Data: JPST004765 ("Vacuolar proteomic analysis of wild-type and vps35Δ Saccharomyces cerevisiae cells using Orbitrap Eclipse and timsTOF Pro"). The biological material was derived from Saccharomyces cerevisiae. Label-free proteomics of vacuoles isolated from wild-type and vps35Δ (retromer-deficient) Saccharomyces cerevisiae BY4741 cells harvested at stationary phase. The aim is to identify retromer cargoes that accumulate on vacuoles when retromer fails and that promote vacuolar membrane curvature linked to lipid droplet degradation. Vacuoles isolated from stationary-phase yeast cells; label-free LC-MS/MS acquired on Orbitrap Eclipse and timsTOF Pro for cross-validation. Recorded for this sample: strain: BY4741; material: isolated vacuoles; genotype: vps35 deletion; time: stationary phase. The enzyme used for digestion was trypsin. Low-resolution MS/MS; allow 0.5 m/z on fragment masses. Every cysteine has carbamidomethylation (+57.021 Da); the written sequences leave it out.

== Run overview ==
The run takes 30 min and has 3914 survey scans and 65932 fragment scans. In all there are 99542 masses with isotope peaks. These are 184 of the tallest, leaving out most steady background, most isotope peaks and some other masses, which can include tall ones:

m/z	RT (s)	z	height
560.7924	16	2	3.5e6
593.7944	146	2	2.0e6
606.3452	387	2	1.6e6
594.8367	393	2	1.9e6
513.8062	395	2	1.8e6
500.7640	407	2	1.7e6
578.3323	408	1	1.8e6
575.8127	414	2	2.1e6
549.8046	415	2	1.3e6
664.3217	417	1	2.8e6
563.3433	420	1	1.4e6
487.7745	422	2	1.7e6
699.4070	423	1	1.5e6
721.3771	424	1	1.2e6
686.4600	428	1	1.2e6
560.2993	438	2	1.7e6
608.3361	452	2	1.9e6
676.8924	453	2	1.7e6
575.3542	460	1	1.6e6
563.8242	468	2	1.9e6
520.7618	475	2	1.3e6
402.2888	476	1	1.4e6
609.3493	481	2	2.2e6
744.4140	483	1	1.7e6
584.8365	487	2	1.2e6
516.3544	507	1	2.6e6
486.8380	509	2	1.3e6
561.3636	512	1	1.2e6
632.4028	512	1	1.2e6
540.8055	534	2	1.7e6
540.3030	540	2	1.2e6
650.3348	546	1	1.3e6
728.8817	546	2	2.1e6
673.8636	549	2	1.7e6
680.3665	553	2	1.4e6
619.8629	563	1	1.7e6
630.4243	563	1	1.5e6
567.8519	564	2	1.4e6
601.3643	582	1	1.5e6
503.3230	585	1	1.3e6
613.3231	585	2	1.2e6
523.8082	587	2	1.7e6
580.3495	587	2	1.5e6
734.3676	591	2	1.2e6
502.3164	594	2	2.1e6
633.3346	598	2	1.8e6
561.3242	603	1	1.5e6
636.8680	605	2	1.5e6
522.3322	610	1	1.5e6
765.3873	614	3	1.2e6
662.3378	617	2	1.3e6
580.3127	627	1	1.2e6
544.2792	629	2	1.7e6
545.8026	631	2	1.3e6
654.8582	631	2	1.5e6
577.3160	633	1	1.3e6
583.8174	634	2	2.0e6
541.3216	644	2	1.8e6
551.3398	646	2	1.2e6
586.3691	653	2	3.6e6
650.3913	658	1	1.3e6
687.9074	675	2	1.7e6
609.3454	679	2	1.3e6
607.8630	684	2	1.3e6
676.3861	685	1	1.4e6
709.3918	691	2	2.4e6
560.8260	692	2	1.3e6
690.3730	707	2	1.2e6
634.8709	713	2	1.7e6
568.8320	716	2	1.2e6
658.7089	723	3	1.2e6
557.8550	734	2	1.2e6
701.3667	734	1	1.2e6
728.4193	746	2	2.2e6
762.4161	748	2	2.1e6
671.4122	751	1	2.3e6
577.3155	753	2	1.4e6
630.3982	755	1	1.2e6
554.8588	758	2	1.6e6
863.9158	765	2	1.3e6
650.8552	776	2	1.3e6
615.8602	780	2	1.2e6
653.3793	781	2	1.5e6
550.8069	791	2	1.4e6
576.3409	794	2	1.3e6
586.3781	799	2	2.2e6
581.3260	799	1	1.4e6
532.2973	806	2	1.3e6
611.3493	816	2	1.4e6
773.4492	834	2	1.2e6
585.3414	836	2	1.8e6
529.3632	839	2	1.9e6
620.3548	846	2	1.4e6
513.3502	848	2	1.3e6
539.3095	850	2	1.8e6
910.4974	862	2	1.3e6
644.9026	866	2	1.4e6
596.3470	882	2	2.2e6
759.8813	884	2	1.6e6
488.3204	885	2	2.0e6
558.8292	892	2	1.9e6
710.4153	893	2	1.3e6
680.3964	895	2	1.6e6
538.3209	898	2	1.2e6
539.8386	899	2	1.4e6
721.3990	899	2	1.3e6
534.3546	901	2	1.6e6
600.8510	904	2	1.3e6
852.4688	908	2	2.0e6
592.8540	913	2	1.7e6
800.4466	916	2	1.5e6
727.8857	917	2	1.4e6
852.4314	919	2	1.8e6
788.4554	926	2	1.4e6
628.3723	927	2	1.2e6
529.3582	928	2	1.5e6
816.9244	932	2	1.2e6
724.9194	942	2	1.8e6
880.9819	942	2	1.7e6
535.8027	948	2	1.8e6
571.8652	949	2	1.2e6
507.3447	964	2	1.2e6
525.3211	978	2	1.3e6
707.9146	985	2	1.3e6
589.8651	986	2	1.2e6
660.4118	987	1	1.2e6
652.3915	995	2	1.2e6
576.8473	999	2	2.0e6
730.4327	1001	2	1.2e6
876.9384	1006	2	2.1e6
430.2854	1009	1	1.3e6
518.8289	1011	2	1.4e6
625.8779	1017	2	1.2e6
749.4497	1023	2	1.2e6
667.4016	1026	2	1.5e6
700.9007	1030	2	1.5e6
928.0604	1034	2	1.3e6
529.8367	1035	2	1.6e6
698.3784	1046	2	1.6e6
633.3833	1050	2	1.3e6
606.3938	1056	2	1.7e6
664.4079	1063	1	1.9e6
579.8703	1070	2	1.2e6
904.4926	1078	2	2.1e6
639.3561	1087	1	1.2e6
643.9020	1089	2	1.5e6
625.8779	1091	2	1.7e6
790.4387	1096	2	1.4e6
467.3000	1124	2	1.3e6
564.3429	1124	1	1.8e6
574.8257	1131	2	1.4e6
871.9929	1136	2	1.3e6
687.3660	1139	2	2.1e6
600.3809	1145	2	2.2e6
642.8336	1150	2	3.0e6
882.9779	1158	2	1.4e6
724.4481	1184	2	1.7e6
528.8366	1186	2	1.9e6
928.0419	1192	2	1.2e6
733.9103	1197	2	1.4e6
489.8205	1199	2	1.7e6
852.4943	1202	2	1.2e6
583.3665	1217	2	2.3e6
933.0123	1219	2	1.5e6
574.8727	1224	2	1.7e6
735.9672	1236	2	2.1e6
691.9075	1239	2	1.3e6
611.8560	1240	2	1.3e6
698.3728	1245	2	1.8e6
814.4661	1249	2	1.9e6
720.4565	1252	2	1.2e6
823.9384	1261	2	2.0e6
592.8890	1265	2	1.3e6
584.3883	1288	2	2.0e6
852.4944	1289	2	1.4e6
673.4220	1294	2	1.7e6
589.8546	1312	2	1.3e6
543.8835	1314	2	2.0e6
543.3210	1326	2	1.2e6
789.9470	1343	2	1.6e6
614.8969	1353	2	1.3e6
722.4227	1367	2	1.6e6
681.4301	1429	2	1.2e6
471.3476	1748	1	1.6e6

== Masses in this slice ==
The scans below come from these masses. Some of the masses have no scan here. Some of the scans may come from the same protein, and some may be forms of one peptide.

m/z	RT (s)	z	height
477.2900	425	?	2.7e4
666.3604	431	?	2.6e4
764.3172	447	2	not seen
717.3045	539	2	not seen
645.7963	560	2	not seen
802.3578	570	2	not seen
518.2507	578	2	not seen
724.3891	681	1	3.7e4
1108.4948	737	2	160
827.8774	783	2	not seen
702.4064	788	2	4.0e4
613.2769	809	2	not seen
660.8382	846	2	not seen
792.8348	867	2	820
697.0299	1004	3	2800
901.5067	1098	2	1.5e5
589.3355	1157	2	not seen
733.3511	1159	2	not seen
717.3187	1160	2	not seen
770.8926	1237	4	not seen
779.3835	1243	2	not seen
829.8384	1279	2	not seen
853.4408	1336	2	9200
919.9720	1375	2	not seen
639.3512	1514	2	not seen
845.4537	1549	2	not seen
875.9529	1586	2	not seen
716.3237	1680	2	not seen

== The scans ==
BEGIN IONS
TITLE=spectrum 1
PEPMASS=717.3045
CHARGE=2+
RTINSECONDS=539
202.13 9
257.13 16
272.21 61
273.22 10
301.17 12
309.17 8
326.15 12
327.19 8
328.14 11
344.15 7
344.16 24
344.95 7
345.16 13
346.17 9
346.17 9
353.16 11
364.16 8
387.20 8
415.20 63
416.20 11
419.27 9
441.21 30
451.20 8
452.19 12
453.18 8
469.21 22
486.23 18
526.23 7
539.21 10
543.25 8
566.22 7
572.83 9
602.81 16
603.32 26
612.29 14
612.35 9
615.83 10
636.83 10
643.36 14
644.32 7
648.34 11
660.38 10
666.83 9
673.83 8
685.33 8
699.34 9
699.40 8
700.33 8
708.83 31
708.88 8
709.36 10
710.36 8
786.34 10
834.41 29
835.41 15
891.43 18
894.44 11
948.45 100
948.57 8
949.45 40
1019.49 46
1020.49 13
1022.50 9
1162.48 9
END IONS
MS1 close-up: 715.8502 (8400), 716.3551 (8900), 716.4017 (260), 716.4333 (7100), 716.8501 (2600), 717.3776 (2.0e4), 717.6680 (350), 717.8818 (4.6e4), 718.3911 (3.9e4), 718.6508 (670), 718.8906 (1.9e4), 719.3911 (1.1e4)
What it could be: {"DNNAAGGGEFNDPR": "almost certain"}
Source protein: Coupling of ubiquitin conjugation to ER degradation protein 1 (CUE1, P38428)
What each peak is:
ion	m/z
y(2)	272.21
y(3)	387.20
y(5)	648.34
y(7)	834.41
y(8)	891.43
y(9)	948.45
y(10)	1019.49
y(12)^2	602.81
b(3)	344.16
b(4)	415.20
b(5)	486.23
b(6)	543.25
b(9)	786.34
b(12)	1162.48
b(3)-18	326.15
b(5)-17	469.21
b(6)-17	526.23
a(2)	202.13
b(4) M+1	416.20
y(7) M+1	835.41
y(10) M+1	1020.49

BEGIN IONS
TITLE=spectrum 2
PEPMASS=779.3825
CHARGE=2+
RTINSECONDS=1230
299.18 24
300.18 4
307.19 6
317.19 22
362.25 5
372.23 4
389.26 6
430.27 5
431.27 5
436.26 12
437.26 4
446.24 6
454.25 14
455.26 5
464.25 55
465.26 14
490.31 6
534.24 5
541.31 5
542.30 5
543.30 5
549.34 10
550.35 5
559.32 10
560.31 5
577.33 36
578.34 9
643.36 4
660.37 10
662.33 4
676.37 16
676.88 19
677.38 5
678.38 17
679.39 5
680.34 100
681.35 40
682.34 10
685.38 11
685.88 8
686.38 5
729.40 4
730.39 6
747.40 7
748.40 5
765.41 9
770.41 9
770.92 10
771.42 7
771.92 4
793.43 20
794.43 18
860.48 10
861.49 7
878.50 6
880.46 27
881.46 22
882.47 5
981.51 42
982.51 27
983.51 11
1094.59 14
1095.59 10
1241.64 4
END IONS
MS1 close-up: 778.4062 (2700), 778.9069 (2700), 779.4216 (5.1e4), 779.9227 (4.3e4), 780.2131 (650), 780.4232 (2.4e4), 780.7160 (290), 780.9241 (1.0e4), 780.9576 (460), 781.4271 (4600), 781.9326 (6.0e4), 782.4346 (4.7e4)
What it could be: {"STQFLTSLPEFCK": "almost certain"}
Source protein: Autophagy-related protein 27 (ATG27, P46989)
What each peak is:
ion	m/z
y(2)	307.19
y(3)	454.25
y(5)	680.34
y(6)	793.43
y(7)	880.46
y(8)	981.51
y(9)	1094.59
y(10)	1241.64
y(11)^2	685.38
b(3)	317.19
b(4)	464.25
b(5)	577.33
b(6)	678.38
b(7)	765.41
b(8)	878.50
y(5)-18	662.33
y(11)-18^2	676.37
b(3)-18	299.18
b(4)-18	446.24
b(5)-18	559.32
b(6)-18	660.37
b(7)-18	747.40
b(8)-18	860.48
a(5)	549.34
a(4) or y(3)-18	436.26
precursor-18^2	770.41
y(3) M+1	455.26
b(4) M+1	465.26
b(5) M+1	578.34
b(6) M+1	679.39
y(5) M+1	681.35
y(8) M+1	982.51
y(9) M+1	1095.59

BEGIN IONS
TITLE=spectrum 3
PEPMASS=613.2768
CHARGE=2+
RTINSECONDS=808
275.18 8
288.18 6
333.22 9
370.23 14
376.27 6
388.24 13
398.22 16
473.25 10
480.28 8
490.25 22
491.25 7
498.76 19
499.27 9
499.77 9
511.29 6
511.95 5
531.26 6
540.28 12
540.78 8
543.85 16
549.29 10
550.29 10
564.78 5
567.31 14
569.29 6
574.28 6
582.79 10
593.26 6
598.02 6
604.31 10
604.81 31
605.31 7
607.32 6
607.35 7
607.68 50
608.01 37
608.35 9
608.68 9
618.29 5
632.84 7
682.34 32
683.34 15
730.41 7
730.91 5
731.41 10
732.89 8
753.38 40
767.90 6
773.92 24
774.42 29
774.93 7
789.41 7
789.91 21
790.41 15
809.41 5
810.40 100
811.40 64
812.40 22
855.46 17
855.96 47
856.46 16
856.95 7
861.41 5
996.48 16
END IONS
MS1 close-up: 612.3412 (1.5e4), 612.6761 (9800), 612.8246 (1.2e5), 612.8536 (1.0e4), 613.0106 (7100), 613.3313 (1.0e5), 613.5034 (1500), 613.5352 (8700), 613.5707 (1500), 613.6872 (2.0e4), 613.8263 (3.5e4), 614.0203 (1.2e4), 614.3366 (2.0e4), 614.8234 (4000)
What it could be: {"GATWGAN[+0.9840]SFDAK": "almost certain"}
Source protein: Autophagy-related protein 27 (ATG27, P46989)
What each peak is:
ion	m/z
y(3)	333.22
y(4)	480.28
y(5)	567.31
y(6)	682.34
y(7)	753.38
y(8)	810.40
y(9)	996.48
y(9)^2	498.76
b(5)	473.25
y(5)-17	550.29
b(4)-18	398.22
a(4)	388.24
y(5)-18 or y(10)^2	549.29
precursor-18^2	604.31
y(6) M+1	683.34
y(8) M+1	811.40

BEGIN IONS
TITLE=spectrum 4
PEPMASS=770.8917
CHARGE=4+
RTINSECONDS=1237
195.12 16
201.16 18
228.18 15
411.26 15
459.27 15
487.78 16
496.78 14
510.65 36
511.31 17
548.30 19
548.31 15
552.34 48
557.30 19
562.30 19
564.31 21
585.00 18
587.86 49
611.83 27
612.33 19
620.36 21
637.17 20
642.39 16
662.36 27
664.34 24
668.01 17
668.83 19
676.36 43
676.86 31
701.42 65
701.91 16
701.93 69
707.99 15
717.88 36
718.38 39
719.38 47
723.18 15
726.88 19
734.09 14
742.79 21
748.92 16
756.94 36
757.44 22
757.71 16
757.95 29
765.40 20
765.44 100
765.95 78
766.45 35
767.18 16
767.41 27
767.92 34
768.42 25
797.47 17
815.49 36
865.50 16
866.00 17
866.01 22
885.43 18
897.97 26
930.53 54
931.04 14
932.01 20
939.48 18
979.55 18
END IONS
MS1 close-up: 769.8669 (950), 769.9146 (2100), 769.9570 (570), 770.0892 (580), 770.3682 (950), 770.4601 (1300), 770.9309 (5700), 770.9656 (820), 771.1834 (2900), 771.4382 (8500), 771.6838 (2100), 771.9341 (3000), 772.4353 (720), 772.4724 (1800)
What it could be: {"VN[+0.9840]GGHPVTTQMVETVQNLAPNLHPEQIR": "highly likely"}
Source protein: Coupling of ubiquitin conjugation to ER degradation protein 1 (CUE1, P38428)
What each peak is:
ion	m/z
y(5)	642.39
y(9)^2	552.34
y(10)^2	587.86
y(12)^2	701.42
y(13)^2	765.44
y(15)^2	865.50
y(17)^2	979.55
b(7)	662.36
b(10)^2	496.78
b(11)^2	562.30
b(12)^2	611.83
b(13)^2	676.36
b(14)^2	726.88
b(14)-18^2	717.88

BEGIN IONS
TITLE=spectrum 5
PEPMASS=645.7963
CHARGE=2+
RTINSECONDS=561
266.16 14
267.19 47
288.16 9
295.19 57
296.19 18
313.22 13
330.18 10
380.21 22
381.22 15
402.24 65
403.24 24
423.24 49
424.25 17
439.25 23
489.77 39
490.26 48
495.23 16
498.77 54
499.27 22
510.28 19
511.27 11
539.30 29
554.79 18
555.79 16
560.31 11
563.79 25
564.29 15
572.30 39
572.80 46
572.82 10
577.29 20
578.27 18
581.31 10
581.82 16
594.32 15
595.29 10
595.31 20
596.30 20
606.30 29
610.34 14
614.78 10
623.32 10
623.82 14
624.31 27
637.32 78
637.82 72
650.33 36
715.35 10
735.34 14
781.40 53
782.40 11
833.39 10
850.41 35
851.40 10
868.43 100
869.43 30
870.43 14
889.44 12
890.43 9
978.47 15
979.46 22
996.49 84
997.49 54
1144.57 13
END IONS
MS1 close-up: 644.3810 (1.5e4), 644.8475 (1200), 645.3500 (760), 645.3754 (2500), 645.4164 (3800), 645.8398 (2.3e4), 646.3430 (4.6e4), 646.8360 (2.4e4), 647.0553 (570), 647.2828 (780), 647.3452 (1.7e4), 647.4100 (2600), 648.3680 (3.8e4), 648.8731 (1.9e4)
What it could be: {"FFQSNQHPSAQ": "almost certain"}
Source protein: Coupling of ubiquitin conjugation to ER degradation protein 1 (CUE1, P38428)
What each peak is:
ion	m/z
y(4)	402.24
y(5)	539.30
y(7)	781.40
y(8)	868.43
y(9)	996.49
y(9)^2	498.77
y(10)^2	572.30
b(2)	295.19
b(3)	423.24
b(4)	510.28
b(5)	624.31
b(7)	889.44
b(10)	1144.57
y(3)-17	288.16
y(9)-18	978.47
y(9)-17	979.46
b(5)-18	606.30
b(6)-17	735.34
a(2)	267.19
a(5)	596.30
y(4) M+1	403.24
b(3) M+1	424.25
y(7) M+1	782.40
y(8) M+1	869.43
y(9) M+1	997.49

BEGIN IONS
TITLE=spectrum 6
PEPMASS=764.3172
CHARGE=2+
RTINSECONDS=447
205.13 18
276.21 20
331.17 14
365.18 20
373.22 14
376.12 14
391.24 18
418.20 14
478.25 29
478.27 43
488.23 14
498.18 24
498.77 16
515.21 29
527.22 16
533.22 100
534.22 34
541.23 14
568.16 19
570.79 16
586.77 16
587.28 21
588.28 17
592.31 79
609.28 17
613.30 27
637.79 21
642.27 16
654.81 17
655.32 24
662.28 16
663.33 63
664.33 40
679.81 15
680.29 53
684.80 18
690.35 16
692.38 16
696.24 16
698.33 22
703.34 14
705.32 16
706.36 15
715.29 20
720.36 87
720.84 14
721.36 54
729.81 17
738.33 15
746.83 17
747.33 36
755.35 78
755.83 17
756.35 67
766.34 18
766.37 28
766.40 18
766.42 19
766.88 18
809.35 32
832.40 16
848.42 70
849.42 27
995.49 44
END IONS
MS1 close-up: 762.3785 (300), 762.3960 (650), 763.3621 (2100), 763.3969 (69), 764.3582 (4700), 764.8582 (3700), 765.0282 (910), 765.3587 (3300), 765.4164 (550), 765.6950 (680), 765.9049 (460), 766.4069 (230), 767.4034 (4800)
What it could be: {"SDTNDFQQNSDTR": "almost certain"}
Source protein: Inner nuclear membrane protein SRC1 (SRC1, Q03707)
What each peak is:
ion	m/z
y(2)	276.21
y(3)	391.24
y(4)	478.27
y(5)	592.31
y(6)	720.36
y(7)	848.42
y(8)	995.49
y(11)^2	663.33
y(12)^2	720.84
b(4)	418.20
b(5)	533.22
b(6)	680.29
y(3)-18	373.22
y(6)-17	703.34
b(5)-18	515.21
b(6)-18	662.28
precursor-18^2	755.35
b(5) M+1	534.22
y(7) M+1	849.42

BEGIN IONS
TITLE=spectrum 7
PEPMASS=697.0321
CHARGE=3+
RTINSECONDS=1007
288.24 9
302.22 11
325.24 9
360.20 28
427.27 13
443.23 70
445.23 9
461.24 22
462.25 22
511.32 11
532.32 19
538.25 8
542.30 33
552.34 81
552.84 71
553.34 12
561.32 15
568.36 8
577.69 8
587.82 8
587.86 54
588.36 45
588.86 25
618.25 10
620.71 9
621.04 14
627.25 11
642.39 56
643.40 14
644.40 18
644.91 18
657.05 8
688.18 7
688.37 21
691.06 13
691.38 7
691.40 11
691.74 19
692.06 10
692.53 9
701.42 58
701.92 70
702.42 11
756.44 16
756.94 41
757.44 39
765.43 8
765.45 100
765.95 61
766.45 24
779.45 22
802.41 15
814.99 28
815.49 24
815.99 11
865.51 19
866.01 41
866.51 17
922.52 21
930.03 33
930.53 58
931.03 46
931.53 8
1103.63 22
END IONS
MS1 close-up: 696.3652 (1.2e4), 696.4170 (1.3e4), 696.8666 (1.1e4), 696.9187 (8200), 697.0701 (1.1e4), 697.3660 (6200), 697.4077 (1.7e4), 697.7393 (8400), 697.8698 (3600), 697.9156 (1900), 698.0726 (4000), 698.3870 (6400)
Relative to scan 4, this peptide measures about 991.46 Da lighter. Recurring here: that scan's y(5), y(9)^2, y(10)^2, y(12)^2, y(13)^2 and y(15)^2.
What it could be: {"MVETVQNLAPNLHPEQIR": "almost certain"}
Source protein: Coupling of ubiquitin conjugation to ER degradation protein 1 (CUE1, P38428)
What each peak is:
ion	m/z
y(2)	288.24
y(5)	642.39
y(6)	779.45
y(9)	1103.63
y(9)^2	552.34
y(10)^2	587.86
y(11)^2	644.40
y(12)^2	701.42
y(13)^2	765.45
y(14)^2	814.99
y(15)^2	865.51
y(15)^3	577.69
y(16)^2	930.03
y(16)^3	620.71
b(3)	360.20
b(4)	461.24
b(6)	688.37
b(7)	802.41
b(10)^2	542.30
b(4)-18	443.23
a(5)	532.32
precursor-18^3	691.06
y(5) M+1	643.40

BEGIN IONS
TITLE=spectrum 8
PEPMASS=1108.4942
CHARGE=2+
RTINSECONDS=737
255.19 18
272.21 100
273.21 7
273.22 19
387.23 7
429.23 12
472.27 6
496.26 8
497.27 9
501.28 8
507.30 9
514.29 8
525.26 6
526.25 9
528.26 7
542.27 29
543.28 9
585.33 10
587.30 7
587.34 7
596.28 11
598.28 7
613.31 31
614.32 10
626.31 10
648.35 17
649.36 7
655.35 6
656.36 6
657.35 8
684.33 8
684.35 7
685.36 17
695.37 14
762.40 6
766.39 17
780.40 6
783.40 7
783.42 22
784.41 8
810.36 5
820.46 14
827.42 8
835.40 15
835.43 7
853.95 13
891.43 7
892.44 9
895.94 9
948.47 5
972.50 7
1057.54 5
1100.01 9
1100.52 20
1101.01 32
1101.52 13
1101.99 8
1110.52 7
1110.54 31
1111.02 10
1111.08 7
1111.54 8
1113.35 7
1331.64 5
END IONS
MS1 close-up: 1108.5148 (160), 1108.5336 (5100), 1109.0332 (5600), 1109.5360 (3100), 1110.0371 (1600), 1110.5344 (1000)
Relative to scan 1, this peptide measures about 782.38 Da heavier. Recurring here: that scan's y(3), y(5), y(8) and y(9).
What it could be: {"APMGANAAVDNNAAGGGEFNDPR": "highly likely"}
Source protein: Coupling of ubiquitin conjugation to ER degradation protein 1 (CUE1, P38428)
What each peak is:
ion	m/z
y(3)	387.23
y(4)	501.28
y(5)	648.35
y(8)	891.43
y(9)	948.47
b(6)	542.27
b(7)	613.31
b(8)	684.33
b(9)	783.42
y(2)-17	255.19
b(6)-17	525.26
b(7)-17	596.28
b(9)-17	766.39
a(6)	514.29
a(7)	585.33
y(2) or a(3)	272.21
b(6) M+1	543.28
b(7) M+1	614.32
y(5) M+1	649.36
b(9) M+1	784.41

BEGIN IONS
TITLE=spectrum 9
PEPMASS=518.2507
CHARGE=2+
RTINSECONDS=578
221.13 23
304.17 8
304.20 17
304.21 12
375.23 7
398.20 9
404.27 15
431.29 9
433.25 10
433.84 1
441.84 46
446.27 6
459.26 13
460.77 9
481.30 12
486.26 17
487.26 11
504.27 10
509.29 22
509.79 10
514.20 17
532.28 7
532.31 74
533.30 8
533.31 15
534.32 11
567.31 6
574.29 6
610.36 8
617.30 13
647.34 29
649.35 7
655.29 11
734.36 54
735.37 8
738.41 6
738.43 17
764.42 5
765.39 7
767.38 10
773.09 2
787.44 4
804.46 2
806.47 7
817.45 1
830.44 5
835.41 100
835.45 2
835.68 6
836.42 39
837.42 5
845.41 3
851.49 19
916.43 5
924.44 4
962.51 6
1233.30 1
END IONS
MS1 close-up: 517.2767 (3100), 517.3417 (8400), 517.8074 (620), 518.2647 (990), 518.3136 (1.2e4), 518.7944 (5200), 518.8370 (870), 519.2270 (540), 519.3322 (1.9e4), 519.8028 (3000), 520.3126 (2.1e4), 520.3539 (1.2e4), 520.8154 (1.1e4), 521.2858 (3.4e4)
What it could be: {"SLTSDVEER": "almost certain"}
Source protein: DNA replication licensing factor MCM7 (MCM7, P38132)
What each peak is:
ion	m/z
y(2)	304.20
y(3)	433.25
y(4)	532.31
y(5)	647.34
y(6)	734.36
y(7)	835.41
b(5)	504.27
y(4)-18	514.20
y(7)-18	817.45
b(5)-18	486.26
precursor-18^2	509.29
y(4) M+1	533.30
y(6) M+1	735.37

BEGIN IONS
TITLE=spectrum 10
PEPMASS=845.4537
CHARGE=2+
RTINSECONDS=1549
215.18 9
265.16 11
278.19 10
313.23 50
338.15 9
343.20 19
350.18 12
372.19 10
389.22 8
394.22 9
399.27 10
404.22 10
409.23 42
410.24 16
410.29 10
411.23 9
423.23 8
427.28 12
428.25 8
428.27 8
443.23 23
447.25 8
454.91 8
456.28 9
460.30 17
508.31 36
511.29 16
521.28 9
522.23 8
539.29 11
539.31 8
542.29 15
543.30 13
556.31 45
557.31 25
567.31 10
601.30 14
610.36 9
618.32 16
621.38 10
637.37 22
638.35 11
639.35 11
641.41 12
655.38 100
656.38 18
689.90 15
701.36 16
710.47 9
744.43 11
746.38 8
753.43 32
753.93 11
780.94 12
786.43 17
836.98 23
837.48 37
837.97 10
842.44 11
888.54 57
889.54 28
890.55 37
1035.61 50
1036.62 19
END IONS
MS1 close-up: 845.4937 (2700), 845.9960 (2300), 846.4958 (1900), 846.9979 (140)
What it could be: {"IAQNEVFGPILVMMK": "almost certain"}
Source protein: Putative aldehyde dehydrogenase-like protein YHR039C (MSC7, P38694)
What each peak is:
ion	m/z
y(2)	278.19
y(3)	409.23
y(4)	508.31
y(5)	621.38
y(8)	888.54
y(9)	1035.61
y(13)^2	753.43
b(3)	313.23
b(4)	427.28
b(5)	556.31
b(6)	655.38
b(5)-17	539.29
b(6)-18	637.37
b(8)-17	842.44
a(4)	399.27
b(6) M+1	656.38
y(8) M+1	889.54
y(9) M+1	1036.62

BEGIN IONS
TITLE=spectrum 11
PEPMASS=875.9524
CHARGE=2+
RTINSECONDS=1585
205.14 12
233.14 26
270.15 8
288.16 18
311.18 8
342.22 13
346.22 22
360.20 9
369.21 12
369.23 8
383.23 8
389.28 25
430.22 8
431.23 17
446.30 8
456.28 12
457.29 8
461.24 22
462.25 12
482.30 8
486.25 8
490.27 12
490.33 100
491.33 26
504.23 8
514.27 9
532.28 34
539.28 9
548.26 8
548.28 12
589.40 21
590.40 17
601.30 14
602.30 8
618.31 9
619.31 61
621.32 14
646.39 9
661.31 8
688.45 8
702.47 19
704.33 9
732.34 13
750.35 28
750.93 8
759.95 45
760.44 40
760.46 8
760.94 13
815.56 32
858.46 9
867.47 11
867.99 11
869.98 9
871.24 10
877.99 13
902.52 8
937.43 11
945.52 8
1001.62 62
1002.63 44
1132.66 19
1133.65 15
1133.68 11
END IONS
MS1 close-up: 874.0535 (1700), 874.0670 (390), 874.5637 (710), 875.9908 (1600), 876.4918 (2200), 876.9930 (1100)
What it could be: {"TMLDASMGEILVTLEK": "almost certain"}
Source protein: Putative aldehyde dehydrogenase-like protein YHR039C (MSC7, P38694)
What each peak is:
ion	m/z
y(3)	389.28
y(4)	490.33
y(5)	589.40
y(6)	702.47
y(7)	815.56
y(9)	1001.62
y(10)	1132.66
y(14)^2	759.95
b(2)	233.14
b(3)	346.22
b(4)	461.24
b(5)	532.28
b(6)	619.31
b(7)	750.35
b(5)-18	514.27
b(6)-18	601.30
b(7)-18	732.34
a(2)	205.14
a(5)	504.23
y(4) M+1	491.33
y(9) M+1	1002.63
y(10) M+1	1133.65

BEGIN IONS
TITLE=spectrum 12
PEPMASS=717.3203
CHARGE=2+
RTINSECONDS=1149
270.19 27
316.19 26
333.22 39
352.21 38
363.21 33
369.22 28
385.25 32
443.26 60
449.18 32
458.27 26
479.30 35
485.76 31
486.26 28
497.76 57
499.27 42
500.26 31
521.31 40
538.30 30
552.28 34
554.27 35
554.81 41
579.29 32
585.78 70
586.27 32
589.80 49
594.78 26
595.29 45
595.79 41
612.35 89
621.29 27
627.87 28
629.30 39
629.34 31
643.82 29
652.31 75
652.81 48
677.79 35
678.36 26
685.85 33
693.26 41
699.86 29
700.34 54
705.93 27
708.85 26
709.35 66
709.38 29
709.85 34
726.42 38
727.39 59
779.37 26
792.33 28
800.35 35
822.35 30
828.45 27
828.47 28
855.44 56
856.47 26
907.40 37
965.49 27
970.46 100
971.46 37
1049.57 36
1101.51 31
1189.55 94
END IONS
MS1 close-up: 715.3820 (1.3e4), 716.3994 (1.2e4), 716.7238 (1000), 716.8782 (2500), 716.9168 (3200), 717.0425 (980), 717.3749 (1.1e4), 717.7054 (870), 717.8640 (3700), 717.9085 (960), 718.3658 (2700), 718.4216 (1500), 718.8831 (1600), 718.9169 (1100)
What it could be: {"FHVDLNEDMSNL": "almost certain"}
Source protein: Coupling of ubiquitin conjugation to ER degradation protein 1 (CUE1, P38428)
What each peak is:
ion	m/z
y(3)	333.22
y(5)	579.29
y(7)	822.35
y(11)^2	643.82
b(4)	499.27
b(5)	612.35
b(6)	726.42
b(7)	855.44
b(8)	970.46
b(9)	1101.51
b(10)^2	594.78
y(3)-17	316.19
b(6)-17	709.38
b(7) M+1	856.47
b(8) M+1	971.46

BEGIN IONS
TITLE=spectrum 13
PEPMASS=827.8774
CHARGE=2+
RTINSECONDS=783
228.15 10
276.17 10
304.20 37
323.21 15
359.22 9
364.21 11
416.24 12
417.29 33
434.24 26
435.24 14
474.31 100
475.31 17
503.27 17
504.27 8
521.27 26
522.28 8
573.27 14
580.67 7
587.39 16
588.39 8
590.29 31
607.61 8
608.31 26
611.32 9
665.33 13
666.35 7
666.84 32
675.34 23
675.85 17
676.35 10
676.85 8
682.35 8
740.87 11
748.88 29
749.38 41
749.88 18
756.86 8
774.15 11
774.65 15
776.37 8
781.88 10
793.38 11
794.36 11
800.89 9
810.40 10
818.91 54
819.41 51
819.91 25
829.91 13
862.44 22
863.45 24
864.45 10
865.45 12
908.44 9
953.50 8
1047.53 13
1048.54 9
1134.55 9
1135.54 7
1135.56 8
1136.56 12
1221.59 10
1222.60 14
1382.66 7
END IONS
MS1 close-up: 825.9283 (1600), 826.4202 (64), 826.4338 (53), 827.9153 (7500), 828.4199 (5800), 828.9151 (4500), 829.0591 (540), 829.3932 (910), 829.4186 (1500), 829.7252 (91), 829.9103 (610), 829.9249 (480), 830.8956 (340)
What it could be: {"GTFQSSGQN[+0.9840]CIGIER": "almost certain"}
Source protein: Putative aldehyde dehydrogenase-like protein YHR039C (MSC7, P38694)
What each peak is:
ion	m/z
y(2)	304.20
y(3)	417.29
y(4)	474.31
y(5)	587.39
y(7)	862.44
y(9)	1047.53
y(10)	1134.55
y(11)	1221.59
y(11)^2	611.32
y(12)^2	675.34
y(13)^2	748.88
b(4)	434.24
b(5)	521.27
b(6)	608.31
b(7)	665.33
b(8)	793.38
b(9)	908.44
b(4)-18	416.24
b(5)-18	503.27
b(6)-18	590.29
b(8)-17	776.37
precursor-18^2	818.91
y(4) M+1	475.31
b(5) M+1	522.28
y(5) M+1	588.39
y(9) M+1	1048.54
y(10) M+1	1135.54

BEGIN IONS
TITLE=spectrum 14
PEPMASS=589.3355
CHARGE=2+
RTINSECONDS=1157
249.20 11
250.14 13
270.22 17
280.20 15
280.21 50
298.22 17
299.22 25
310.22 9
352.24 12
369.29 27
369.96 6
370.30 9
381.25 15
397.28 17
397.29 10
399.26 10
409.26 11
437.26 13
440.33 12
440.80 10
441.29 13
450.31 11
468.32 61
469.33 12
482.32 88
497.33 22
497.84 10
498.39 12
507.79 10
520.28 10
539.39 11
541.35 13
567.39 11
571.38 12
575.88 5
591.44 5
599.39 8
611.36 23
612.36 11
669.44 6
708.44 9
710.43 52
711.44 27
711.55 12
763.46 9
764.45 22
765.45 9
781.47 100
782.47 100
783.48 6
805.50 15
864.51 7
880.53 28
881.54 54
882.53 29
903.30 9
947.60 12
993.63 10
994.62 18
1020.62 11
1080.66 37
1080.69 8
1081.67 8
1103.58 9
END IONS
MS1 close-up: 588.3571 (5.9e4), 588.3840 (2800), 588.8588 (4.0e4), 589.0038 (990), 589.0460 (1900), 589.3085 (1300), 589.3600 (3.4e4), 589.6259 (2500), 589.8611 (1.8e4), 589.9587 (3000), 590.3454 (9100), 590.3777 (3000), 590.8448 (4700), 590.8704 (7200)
What it could be: {"PSLVAVEHLGR": "almost certain"}
Source protein: Inactive metallocarboxypeptidase ECM14 (ECM14, P38836)
What each peak is:
ion	m/z
y(4)	482.32
y(5)	611.36
y(6)	710.43
y(7)	781.47
y(8)	880.53
y(8)^2	440.80
y(9)	993.63
y(9)^2	497.33
y(10)	1080.66
b(3)	298.22
b(4)	397.28
b(5)	468.32
b(6)	567.39
y(7)-18	763.46
y(7)-17	764.45
b(3)-18	280.21
b(5)-18	450.31
a(3)	270.22
a(4)	369.29
a(6)	539.39
a(8)	805.50
b(5) M+1	469.33
y(5) M+1	612.36
y(6) M+1	711.44
y(7)-17 M+1	765.45

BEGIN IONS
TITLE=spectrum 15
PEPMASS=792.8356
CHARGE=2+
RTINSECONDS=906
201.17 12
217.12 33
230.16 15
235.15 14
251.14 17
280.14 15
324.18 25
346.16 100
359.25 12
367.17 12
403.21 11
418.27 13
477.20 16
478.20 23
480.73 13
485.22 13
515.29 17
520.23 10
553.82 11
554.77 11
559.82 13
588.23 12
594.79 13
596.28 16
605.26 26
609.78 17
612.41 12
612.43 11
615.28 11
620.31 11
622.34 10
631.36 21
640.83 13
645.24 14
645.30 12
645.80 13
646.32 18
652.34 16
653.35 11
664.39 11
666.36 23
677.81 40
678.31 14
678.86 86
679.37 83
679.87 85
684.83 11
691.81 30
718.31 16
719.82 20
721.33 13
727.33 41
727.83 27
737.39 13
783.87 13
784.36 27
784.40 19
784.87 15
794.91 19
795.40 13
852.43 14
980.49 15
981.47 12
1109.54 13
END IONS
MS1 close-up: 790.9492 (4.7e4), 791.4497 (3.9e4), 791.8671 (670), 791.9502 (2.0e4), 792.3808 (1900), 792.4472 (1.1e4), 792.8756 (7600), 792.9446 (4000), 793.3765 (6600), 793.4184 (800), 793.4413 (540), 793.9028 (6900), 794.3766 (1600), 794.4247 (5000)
What it could be: {"SEEMQQDAHYYAL": "almost certain"}
Source protein: Uncharacterized protein YER121W (YER121W, P40076)
What each peak is:
ion	m/z
y(5)	666.36
y(6)	737.39
y(7)	852.43
y(8)	980.49
y(9)^2	554.77
y(10)^2	620.31
y(11)^2	684.83
b(2)	217.12
b(3)	346.16
b(4)	477.20
b(5)	605.26
b(12)^2	727.33
b(5)-17	588.23
precursor-18^2	783.87

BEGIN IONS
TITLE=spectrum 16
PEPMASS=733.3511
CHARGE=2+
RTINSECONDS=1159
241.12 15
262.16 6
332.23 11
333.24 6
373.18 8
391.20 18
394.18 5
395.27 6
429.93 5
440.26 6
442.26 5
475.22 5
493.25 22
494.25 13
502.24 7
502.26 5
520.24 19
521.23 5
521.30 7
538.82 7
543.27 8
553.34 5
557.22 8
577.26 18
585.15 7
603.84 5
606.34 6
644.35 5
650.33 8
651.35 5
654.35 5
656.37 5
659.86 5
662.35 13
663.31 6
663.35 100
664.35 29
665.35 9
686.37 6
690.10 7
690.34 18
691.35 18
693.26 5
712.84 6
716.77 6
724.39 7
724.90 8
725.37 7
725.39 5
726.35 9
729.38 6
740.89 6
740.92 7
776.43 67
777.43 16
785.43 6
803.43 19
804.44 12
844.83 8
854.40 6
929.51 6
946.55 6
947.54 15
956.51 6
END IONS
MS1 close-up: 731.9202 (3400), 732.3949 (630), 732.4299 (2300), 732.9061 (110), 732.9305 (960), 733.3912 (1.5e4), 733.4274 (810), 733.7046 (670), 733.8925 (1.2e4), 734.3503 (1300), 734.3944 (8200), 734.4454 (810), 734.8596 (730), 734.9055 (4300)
What it could be: {"FGGEEGLLGLCN[+0.9840]AK": "highly likely"}
Source protein: Putative aldehyde dehydrogenase-like protein YHR039C (MSC7, P38694)
What each peak is:
ion	m/z
y(3)	333.24
y(4)	493.25
y(5)	606.34
y(6)	663.35
y(7)	776.43
y(9)	946.55
y(13)^2	659.86
b(3)	262.16
b(4)	391.20
b(5)	520.24
b(6)	577.26
b(7)	690.34
b(8)	803.43
y(4)-18	475.22
y(9)-17	929.51
b(4)-18	373.18
b(5)-18	502.24
b(8)-18	785.43
a(7)	662.35
precursor-18^2	724.39
b(5) M+1	521.23
y(6) M+1	664.35
y(7) M+1	777.43
b(8) M+1	804.44

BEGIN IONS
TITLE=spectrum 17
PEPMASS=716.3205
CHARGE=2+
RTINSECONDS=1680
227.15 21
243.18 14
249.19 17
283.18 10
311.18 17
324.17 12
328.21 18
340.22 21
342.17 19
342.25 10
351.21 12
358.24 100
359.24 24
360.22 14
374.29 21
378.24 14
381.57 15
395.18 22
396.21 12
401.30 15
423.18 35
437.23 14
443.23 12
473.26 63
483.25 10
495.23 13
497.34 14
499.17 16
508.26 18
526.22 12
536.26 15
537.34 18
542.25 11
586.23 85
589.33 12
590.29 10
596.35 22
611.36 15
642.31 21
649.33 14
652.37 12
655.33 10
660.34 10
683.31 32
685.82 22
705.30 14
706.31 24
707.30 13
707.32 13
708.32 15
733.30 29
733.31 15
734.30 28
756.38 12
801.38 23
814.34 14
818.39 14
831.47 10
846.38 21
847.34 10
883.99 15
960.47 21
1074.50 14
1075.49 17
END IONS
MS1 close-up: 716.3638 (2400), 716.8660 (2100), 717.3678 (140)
What it could be: {"YFCDFLLDPEI": "highly likely"}
Source protein: Inactive metallocarboxypeptidase ECM14 (ECM14, P38836)
What each peak is:
ion	m/z
y(3)	358.24
y(4)	473.26
b(2)	311.18
b(4)	586.23
b(5)	733.30
b(6)	846.38
b(8)	1074.50
y(2)-18	243.18
y(3)-18	340.22
a(2)	283.18
a(3)	443.23
y(3) M+1	359.24
b(6) M+1	847.34

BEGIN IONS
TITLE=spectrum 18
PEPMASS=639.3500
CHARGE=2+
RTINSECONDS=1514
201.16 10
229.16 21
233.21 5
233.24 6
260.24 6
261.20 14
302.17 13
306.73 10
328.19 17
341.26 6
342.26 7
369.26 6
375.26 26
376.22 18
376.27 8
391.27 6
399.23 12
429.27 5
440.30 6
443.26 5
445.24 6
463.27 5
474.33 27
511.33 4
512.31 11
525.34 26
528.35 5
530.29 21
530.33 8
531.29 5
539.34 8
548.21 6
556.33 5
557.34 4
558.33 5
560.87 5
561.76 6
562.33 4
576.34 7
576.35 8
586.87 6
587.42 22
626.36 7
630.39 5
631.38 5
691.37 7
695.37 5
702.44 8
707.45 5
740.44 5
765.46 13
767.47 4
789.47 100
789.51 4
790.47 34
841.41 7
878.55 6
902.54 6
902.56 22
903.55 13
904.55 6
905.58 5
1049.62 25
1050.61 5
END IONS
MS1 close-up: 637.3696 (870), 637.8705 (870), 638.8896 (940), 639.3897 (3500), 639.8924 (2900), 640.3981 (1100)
What it could be: {"DIFLSDIVDLK": "almost certain"}
Source protein: Inner nuclear membrane protein SRC1 (SRC1, Q03707)
What each peak is:
ion	m/z
y(2)	260.24
y(3)	375.26
y(4)	474.33
y(5)	587.42
y(6)	702.44
y(7)	789.47
y(8)	902.56
y(9)	1049.62
y(9)^2	525.34
b(2)	229.16
b(3)	376.22
b(5)	576.35
b(6)	691.37
b(8)	903.55
b(5)-18	558.33
a(2)	201.16
precursor-18^2	630.39
b(8) M+1	904.55
y(9) M+1	1050.61

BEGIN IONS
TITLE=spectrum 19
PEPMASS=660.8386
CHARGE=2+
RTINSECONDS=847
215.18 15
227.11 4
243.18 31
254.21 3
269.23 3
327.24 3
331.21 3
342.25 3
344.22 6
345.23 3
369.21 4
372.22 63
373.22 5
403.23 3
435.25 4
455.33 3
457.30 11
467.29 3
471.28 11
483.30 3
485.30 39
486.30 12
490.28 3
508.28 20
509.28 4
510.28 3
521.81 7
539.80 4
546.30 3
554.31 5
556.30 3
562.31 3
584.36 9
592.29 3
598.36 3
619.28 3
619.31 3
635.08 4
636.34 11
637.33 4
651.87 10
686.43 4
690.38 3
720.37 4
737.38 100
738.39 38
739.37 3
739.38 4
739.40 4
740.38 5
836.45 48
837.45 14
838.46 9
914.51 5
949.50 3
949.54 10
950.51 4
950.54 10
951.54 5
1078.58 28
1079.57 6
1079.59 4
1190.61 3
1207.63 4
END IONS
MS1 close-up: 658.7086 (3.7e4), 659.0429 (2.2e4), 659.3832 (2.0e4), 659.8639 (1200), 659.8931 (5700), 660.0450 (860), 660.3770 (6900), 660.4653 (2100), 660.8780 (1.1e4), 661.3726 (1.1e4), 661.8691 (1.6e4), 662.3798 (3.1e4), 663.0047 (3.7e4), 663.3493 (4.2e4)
What it could be: {"IEELVTQTMEK": "almost certain"}
Source protein: Inner nuclear membrane protein SRC1 (SRC1, Q03707)
What each peak is:
ion	m/z
y(4)	508.28
y(5)	636.34
y(6)	737.38
y(6)^2	369.21
y(7)	836.45
y(8)	949.54
y(9)	1078.58
y(9)^2	539.80
y(10)	1207.63
b(2)	243.18
b(3)	372.22
b(4)	485.30
b(5)	584.36
b(8)	914.51
y(4)-18	490.28
y(5)-17	619.31
y(6)-17	720.37
y(10)-17	1190.61
b(4)-18	467.29
a(2)	215.18
a(3)	344.22
a(4)	457.30
precursor-18^2	651.87
b(3) M+1	373.22
b(4) M+1	486.30
y(4) M+1	509.28
y(5) M+1	637.33
y(6) M+1	738.39
y(7) M+1	837.45
y(8) M+1	950.51
y(9) M+1	1079.57

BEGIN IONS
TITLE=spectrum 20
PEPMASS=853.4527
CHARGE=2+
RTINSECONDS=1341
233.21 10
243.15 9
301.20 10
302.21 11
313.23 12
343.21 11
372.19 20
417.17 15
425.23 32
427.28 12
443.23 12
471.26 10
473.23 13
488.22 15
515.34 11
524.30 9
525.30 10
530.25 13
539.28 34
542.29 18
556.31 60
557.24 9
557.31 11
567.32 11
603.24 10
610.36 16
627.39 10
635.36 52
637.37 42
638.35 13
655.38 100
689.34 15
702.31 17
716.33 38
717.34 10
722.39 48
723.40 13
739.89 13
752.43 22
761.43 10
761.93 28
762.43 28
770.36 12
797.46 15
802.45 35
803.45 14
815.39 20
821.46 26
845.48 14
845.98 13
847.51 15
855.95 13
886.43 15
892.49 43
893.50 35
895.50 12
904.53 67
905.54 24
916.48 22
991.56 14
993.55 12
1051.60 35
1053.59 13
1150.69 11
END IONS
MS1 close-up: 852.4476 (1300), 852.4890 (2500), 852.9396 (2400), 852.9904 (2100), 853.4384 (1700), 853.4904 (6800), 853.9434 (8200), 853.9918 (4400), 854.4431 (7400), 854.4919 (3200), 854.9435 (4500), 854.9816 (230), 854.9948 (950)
Relative to scan 10, the neutral mass is about 16.00 Da heavier. The peaks in common include that scan's b(3), b(4), b(5) and b(6). Shifted by that mass: scan 10's y(3) to 425.23, y(4) to 524.30, y(5) to 637.37, y(8) to 904.53, y(9) to 1051.60.
What it could be: {"IAQNEVFGPILVM[+15.9949]MK": "about even", "IAQNEVFGPILVMM[+15.9949]K": "about even"}
The fragments leave the site open.
Source protein: Putative aldehyde dehydrogenase-like protein YHR039C (MSC7, P38694)
What each peak is for the leading candidate:
ion	m/z
y(3)	425.23
y(4)	524.30
y(5)	637.37
y(7)	847.51
y(8)	904.53
y(9)	1051.60
y(10)	1150.69
y(13)^2	761.43
b(3)	313.23
b(4)	427.28
b(5)	556.31
b(6)	655.38
b(7)	802.45
b(5)-17	539.28
a(6)	627.39
b(5) M+1	557.24
b(7) M+1	803.45
y(8) M+1	905.54

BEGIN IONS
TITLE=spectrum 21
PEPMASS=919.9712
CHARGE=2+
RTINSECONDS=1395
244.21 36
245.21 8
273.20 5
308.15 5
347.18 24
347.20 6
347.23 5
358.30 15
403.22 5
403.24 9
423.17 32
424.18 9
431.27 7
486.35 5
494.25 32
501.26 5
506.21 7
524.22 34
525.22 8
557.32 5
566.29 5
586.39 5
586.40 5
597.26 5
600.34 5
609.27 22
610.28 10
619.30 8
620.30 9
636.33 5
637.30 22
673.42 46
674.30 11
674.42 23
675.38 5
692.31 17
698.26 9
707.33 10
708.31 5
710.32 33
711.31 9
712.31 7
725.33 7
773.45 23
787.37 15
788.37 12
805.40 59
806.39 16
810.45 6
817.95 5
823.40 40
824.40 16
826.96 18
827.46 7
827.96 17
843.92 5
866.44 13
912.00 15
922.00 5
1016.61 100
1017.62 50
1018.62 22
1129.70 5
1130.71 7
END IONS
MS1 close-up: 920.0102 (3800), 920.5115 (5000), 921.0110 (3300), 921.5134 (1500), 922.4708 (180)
What it could be: {"SVCFDTLPFVSTQIPK": "almost certain"}
Source protein: Putative aldehyde dehydrogenase-like protein YHR039C (MSC7, P38694)
What each peak is:
ion	m/z
y(2)	244.21
y(5)	586.40
y(6)	673.42
y(9)	1016.61
y(10)	1129.70
y(14)^2	826.96
b(3)	347.18
b(4)	494.25
b(5)	609.27
b(6)	710.32
b(7)	823.40
b(6)-18	692.31
b(7)-18	805.40
b(5) M+1	610.28
y(6) M+1	674.30
b(6) M+1	711.31
b(7)-18 M+1	806.39
b(7) M+1	824.40
y(9) M+1	1017.62

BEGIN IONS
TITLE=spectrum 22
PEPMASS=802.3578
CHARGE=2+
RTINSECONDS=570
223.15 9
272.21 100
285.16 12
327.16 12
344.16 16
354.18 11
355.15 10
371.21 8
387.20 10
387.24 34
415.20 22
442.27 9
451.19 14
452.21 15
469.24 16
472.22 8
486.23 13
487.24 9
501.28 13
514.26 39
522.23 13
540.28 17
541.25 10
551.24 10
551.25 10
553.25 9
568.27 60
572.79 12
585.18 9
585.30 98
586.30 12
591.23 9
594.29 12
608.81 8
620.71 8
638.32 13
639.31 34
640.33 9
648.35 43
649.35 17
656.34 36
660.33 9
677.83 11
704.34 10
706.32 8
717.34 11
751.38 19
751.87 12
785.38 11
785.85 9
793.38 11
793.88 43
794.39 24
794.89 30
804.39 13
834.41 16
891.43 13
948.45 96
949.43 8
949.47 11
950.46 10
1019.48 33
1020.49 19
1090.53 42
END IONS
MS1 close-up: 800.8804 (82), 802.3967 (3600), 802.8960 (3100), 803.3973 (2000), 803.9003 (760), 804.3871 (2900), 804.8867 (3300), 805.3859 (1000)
Compared with scan 1, the neutral mass is about 170.11 Da heavier. The peaks in common include that scan's y(2), y(3), y(5), y(7), y(8), y(9) and y(10). Moved by the same mass: scan 1's b(3) to 514.26 (b(5) here), b(4) to 585.30 (b(6) here), b(5) to 656.34 (b(7) here).
What it could be: {"AVDNNAAGGGEFNDPR": "almost certain"}
Source protein: Coupling of ubiquitin conjugation to ER degradation protein 1 (CUE1, P38428)
What each peak is:
ion	m/z
y(2)	272.21
y(3)	387.24
y(4)	501.28
y(5)	648.35
y(7)	834.41
y(8)	891.43
y(9)	948.45
y(10)	1019.48
y(11)	1090.53
y(14)^2	717.34
b(5)	514.26
b(6)	585.30
b(7)	656.34
b(6)-17	568.27
b(7)-18	638.32
b(7)-17	639.31
a(5)	486.23
precursor-18^2	793.38
b(6) M+1	586.30
b(7)-17 M+1	640.33
y(5) M+1	649.35
y(9) M+1	949.43
y(10) M+1	1020.49

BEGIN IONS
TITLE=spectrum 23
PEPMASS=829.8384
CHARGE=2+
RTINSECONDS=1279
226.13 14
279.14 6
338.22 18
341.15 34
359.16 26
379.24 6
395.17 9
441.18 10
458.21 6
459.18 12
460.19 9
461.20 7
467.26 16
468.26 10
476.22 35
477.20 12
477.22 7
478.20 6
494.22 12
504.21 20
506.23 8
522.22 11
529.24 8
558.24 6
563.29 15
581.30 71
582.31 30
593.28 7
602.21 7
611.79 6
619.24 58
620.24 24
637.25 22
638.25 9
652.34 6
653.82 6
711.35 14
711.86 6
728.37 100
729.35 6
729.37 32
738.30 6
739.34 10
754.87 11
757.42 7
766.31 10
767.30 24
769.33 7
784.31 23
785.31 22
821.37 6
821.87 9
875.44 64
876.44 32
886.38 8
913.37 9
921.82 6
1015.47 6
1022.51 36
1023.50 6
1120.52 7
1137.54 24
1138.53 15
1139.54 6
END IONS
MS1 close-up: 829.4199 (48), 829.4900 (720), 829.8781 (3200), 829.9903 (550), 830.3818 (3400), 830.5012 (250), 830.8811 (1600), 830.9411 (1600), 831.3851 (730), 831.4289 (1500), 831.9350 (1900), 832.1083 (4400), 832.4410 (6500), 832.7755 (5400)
What it could be: {"ENDYDFFFNEYR": "almost certain"}
Source protein: Inactive metallocarboxypeptidase ECM14 (ECM14, P38836)
What each peak is:
ion	m/z
y(2)	338.22
y(3)	467.26
y(4)	581.30
y(5)	728.37
y(6)	875.44
y(7)	1022.51
y(8)	1137.54
b(3)	359.16
b(4)	522.22
b(5)	637.25
b(6)	784.31
y(4)-18	563.29
y(5)-17	711.35
y(8)-17	1120.52
b(2)-18	226.13
b(3)-18	341.15
b(4)-18	504.21
b(5)-18	619.24
b(6)-18	766.31
b(6)-17	767.30
b(7)-18	913.37
a(4)	494.22
y(4) M+1	582.31
b(5) M+1	638.25
y(5) M+1	729.35
y(6) M+1	876.44
y(7) M+1	1023.50
y(8) M+1	1138.53

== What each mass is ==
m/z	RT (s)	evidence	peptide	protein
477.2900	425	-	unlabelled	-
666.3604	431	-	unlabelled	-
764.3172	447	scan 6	SDTNDFQQNSDTR	SRC1
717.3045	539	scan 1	DNNAAGGGEFNDPR	CUE1
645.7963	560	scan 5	FFQSNQHPSAQ	CUE1
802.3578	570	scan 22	AVDNNAAGGGEFNDPR	CUE1
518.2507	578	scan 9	SLTSDVEER	MCM7
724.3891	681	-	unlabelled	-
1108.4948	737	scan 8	APMGANAAVDNNAAGGGEFNDPR	CUE1
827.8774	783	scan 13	GTFQSSGQN[+0.9840]CIGIER	MSC7
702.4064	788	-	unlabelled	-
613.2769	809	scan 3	GATWGAN[+0.9840]SFDAK	ATG27
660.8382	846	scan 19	IEELVTQTMEK	SRC1
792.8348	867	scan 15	SEEMQQDAHYYAL	YER121W
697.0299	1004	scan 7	MVETVQNLAPNLHPEQIR	CUE1
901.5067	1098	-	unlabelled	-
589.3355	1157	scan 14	PSLVAVEHLGR	ECM14
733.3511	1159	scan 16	FGGEEGLLGLCN[+0.9840]AK	MSC7
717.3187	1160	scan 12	FHVDLNEDMSNL	CUE1
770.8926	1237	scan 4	VN[+0.9840]GGHPVTTQMVETVQNLAPNLHPEQIR	CUE1
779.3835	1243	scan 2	STQFLTSLPEFCK	ATG27
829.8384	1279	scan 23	ENDYDFFFNEYR	ECM14
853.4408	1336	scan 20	IAQNEVFGPILVM[+15.9949]MK (site uncertain)	MSC7
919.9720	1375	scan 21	SVCFDTLPFVSTQIPK	MSC7
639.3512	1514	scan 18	DIFLSDIVDLK	SRC1
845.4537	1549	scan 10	IAQNEVFGPILVMMK	MSC7
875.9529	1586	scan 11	TMLDASMGEILVTLEK	MSC7
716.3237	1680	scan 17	YFCDFLLDPEI	ECM14

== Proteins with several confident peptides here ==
- Scans 1, 4, 5, 7, 8, 12 and 22: 7 peptides of Coupling of ubiquitin conjugation to ER degradation protein 1 (CUE1, P38428). These scans cover residues 22-32, 59-86, 119-141 and 155-166 of its 203 residues.
- Scans 2 and 3: 2 peptides of Autophagy-related protein 27 (ATG27, P46989). These scans cover residues 119-130 and 239-251 of its 271 residues.
- Scans 6, 18 and 19: 3 peptides of Inner nuclear membrane protein SRC1 (SRC1, Q03707). These scans cover residues 161-173, 735-745 and 770-780 of its 834 residues.
- Scans 10, 11, 13, 16, 20 and 21: 5 peptides of Putative aldehyde dehydrogenase-like protein YHR039C (MSC7, P38694). These scans cover residues 185-200, 380-394, 490-504 and 572-601 of its 644 residues.
- Scans 14, 17 and 23: 3 peptides of Inactive metallocarboxypeptidase ECM14 (ECM14, P38836). These scans cover residues 111-122, 139-149 and 420-430 of its 430 residues.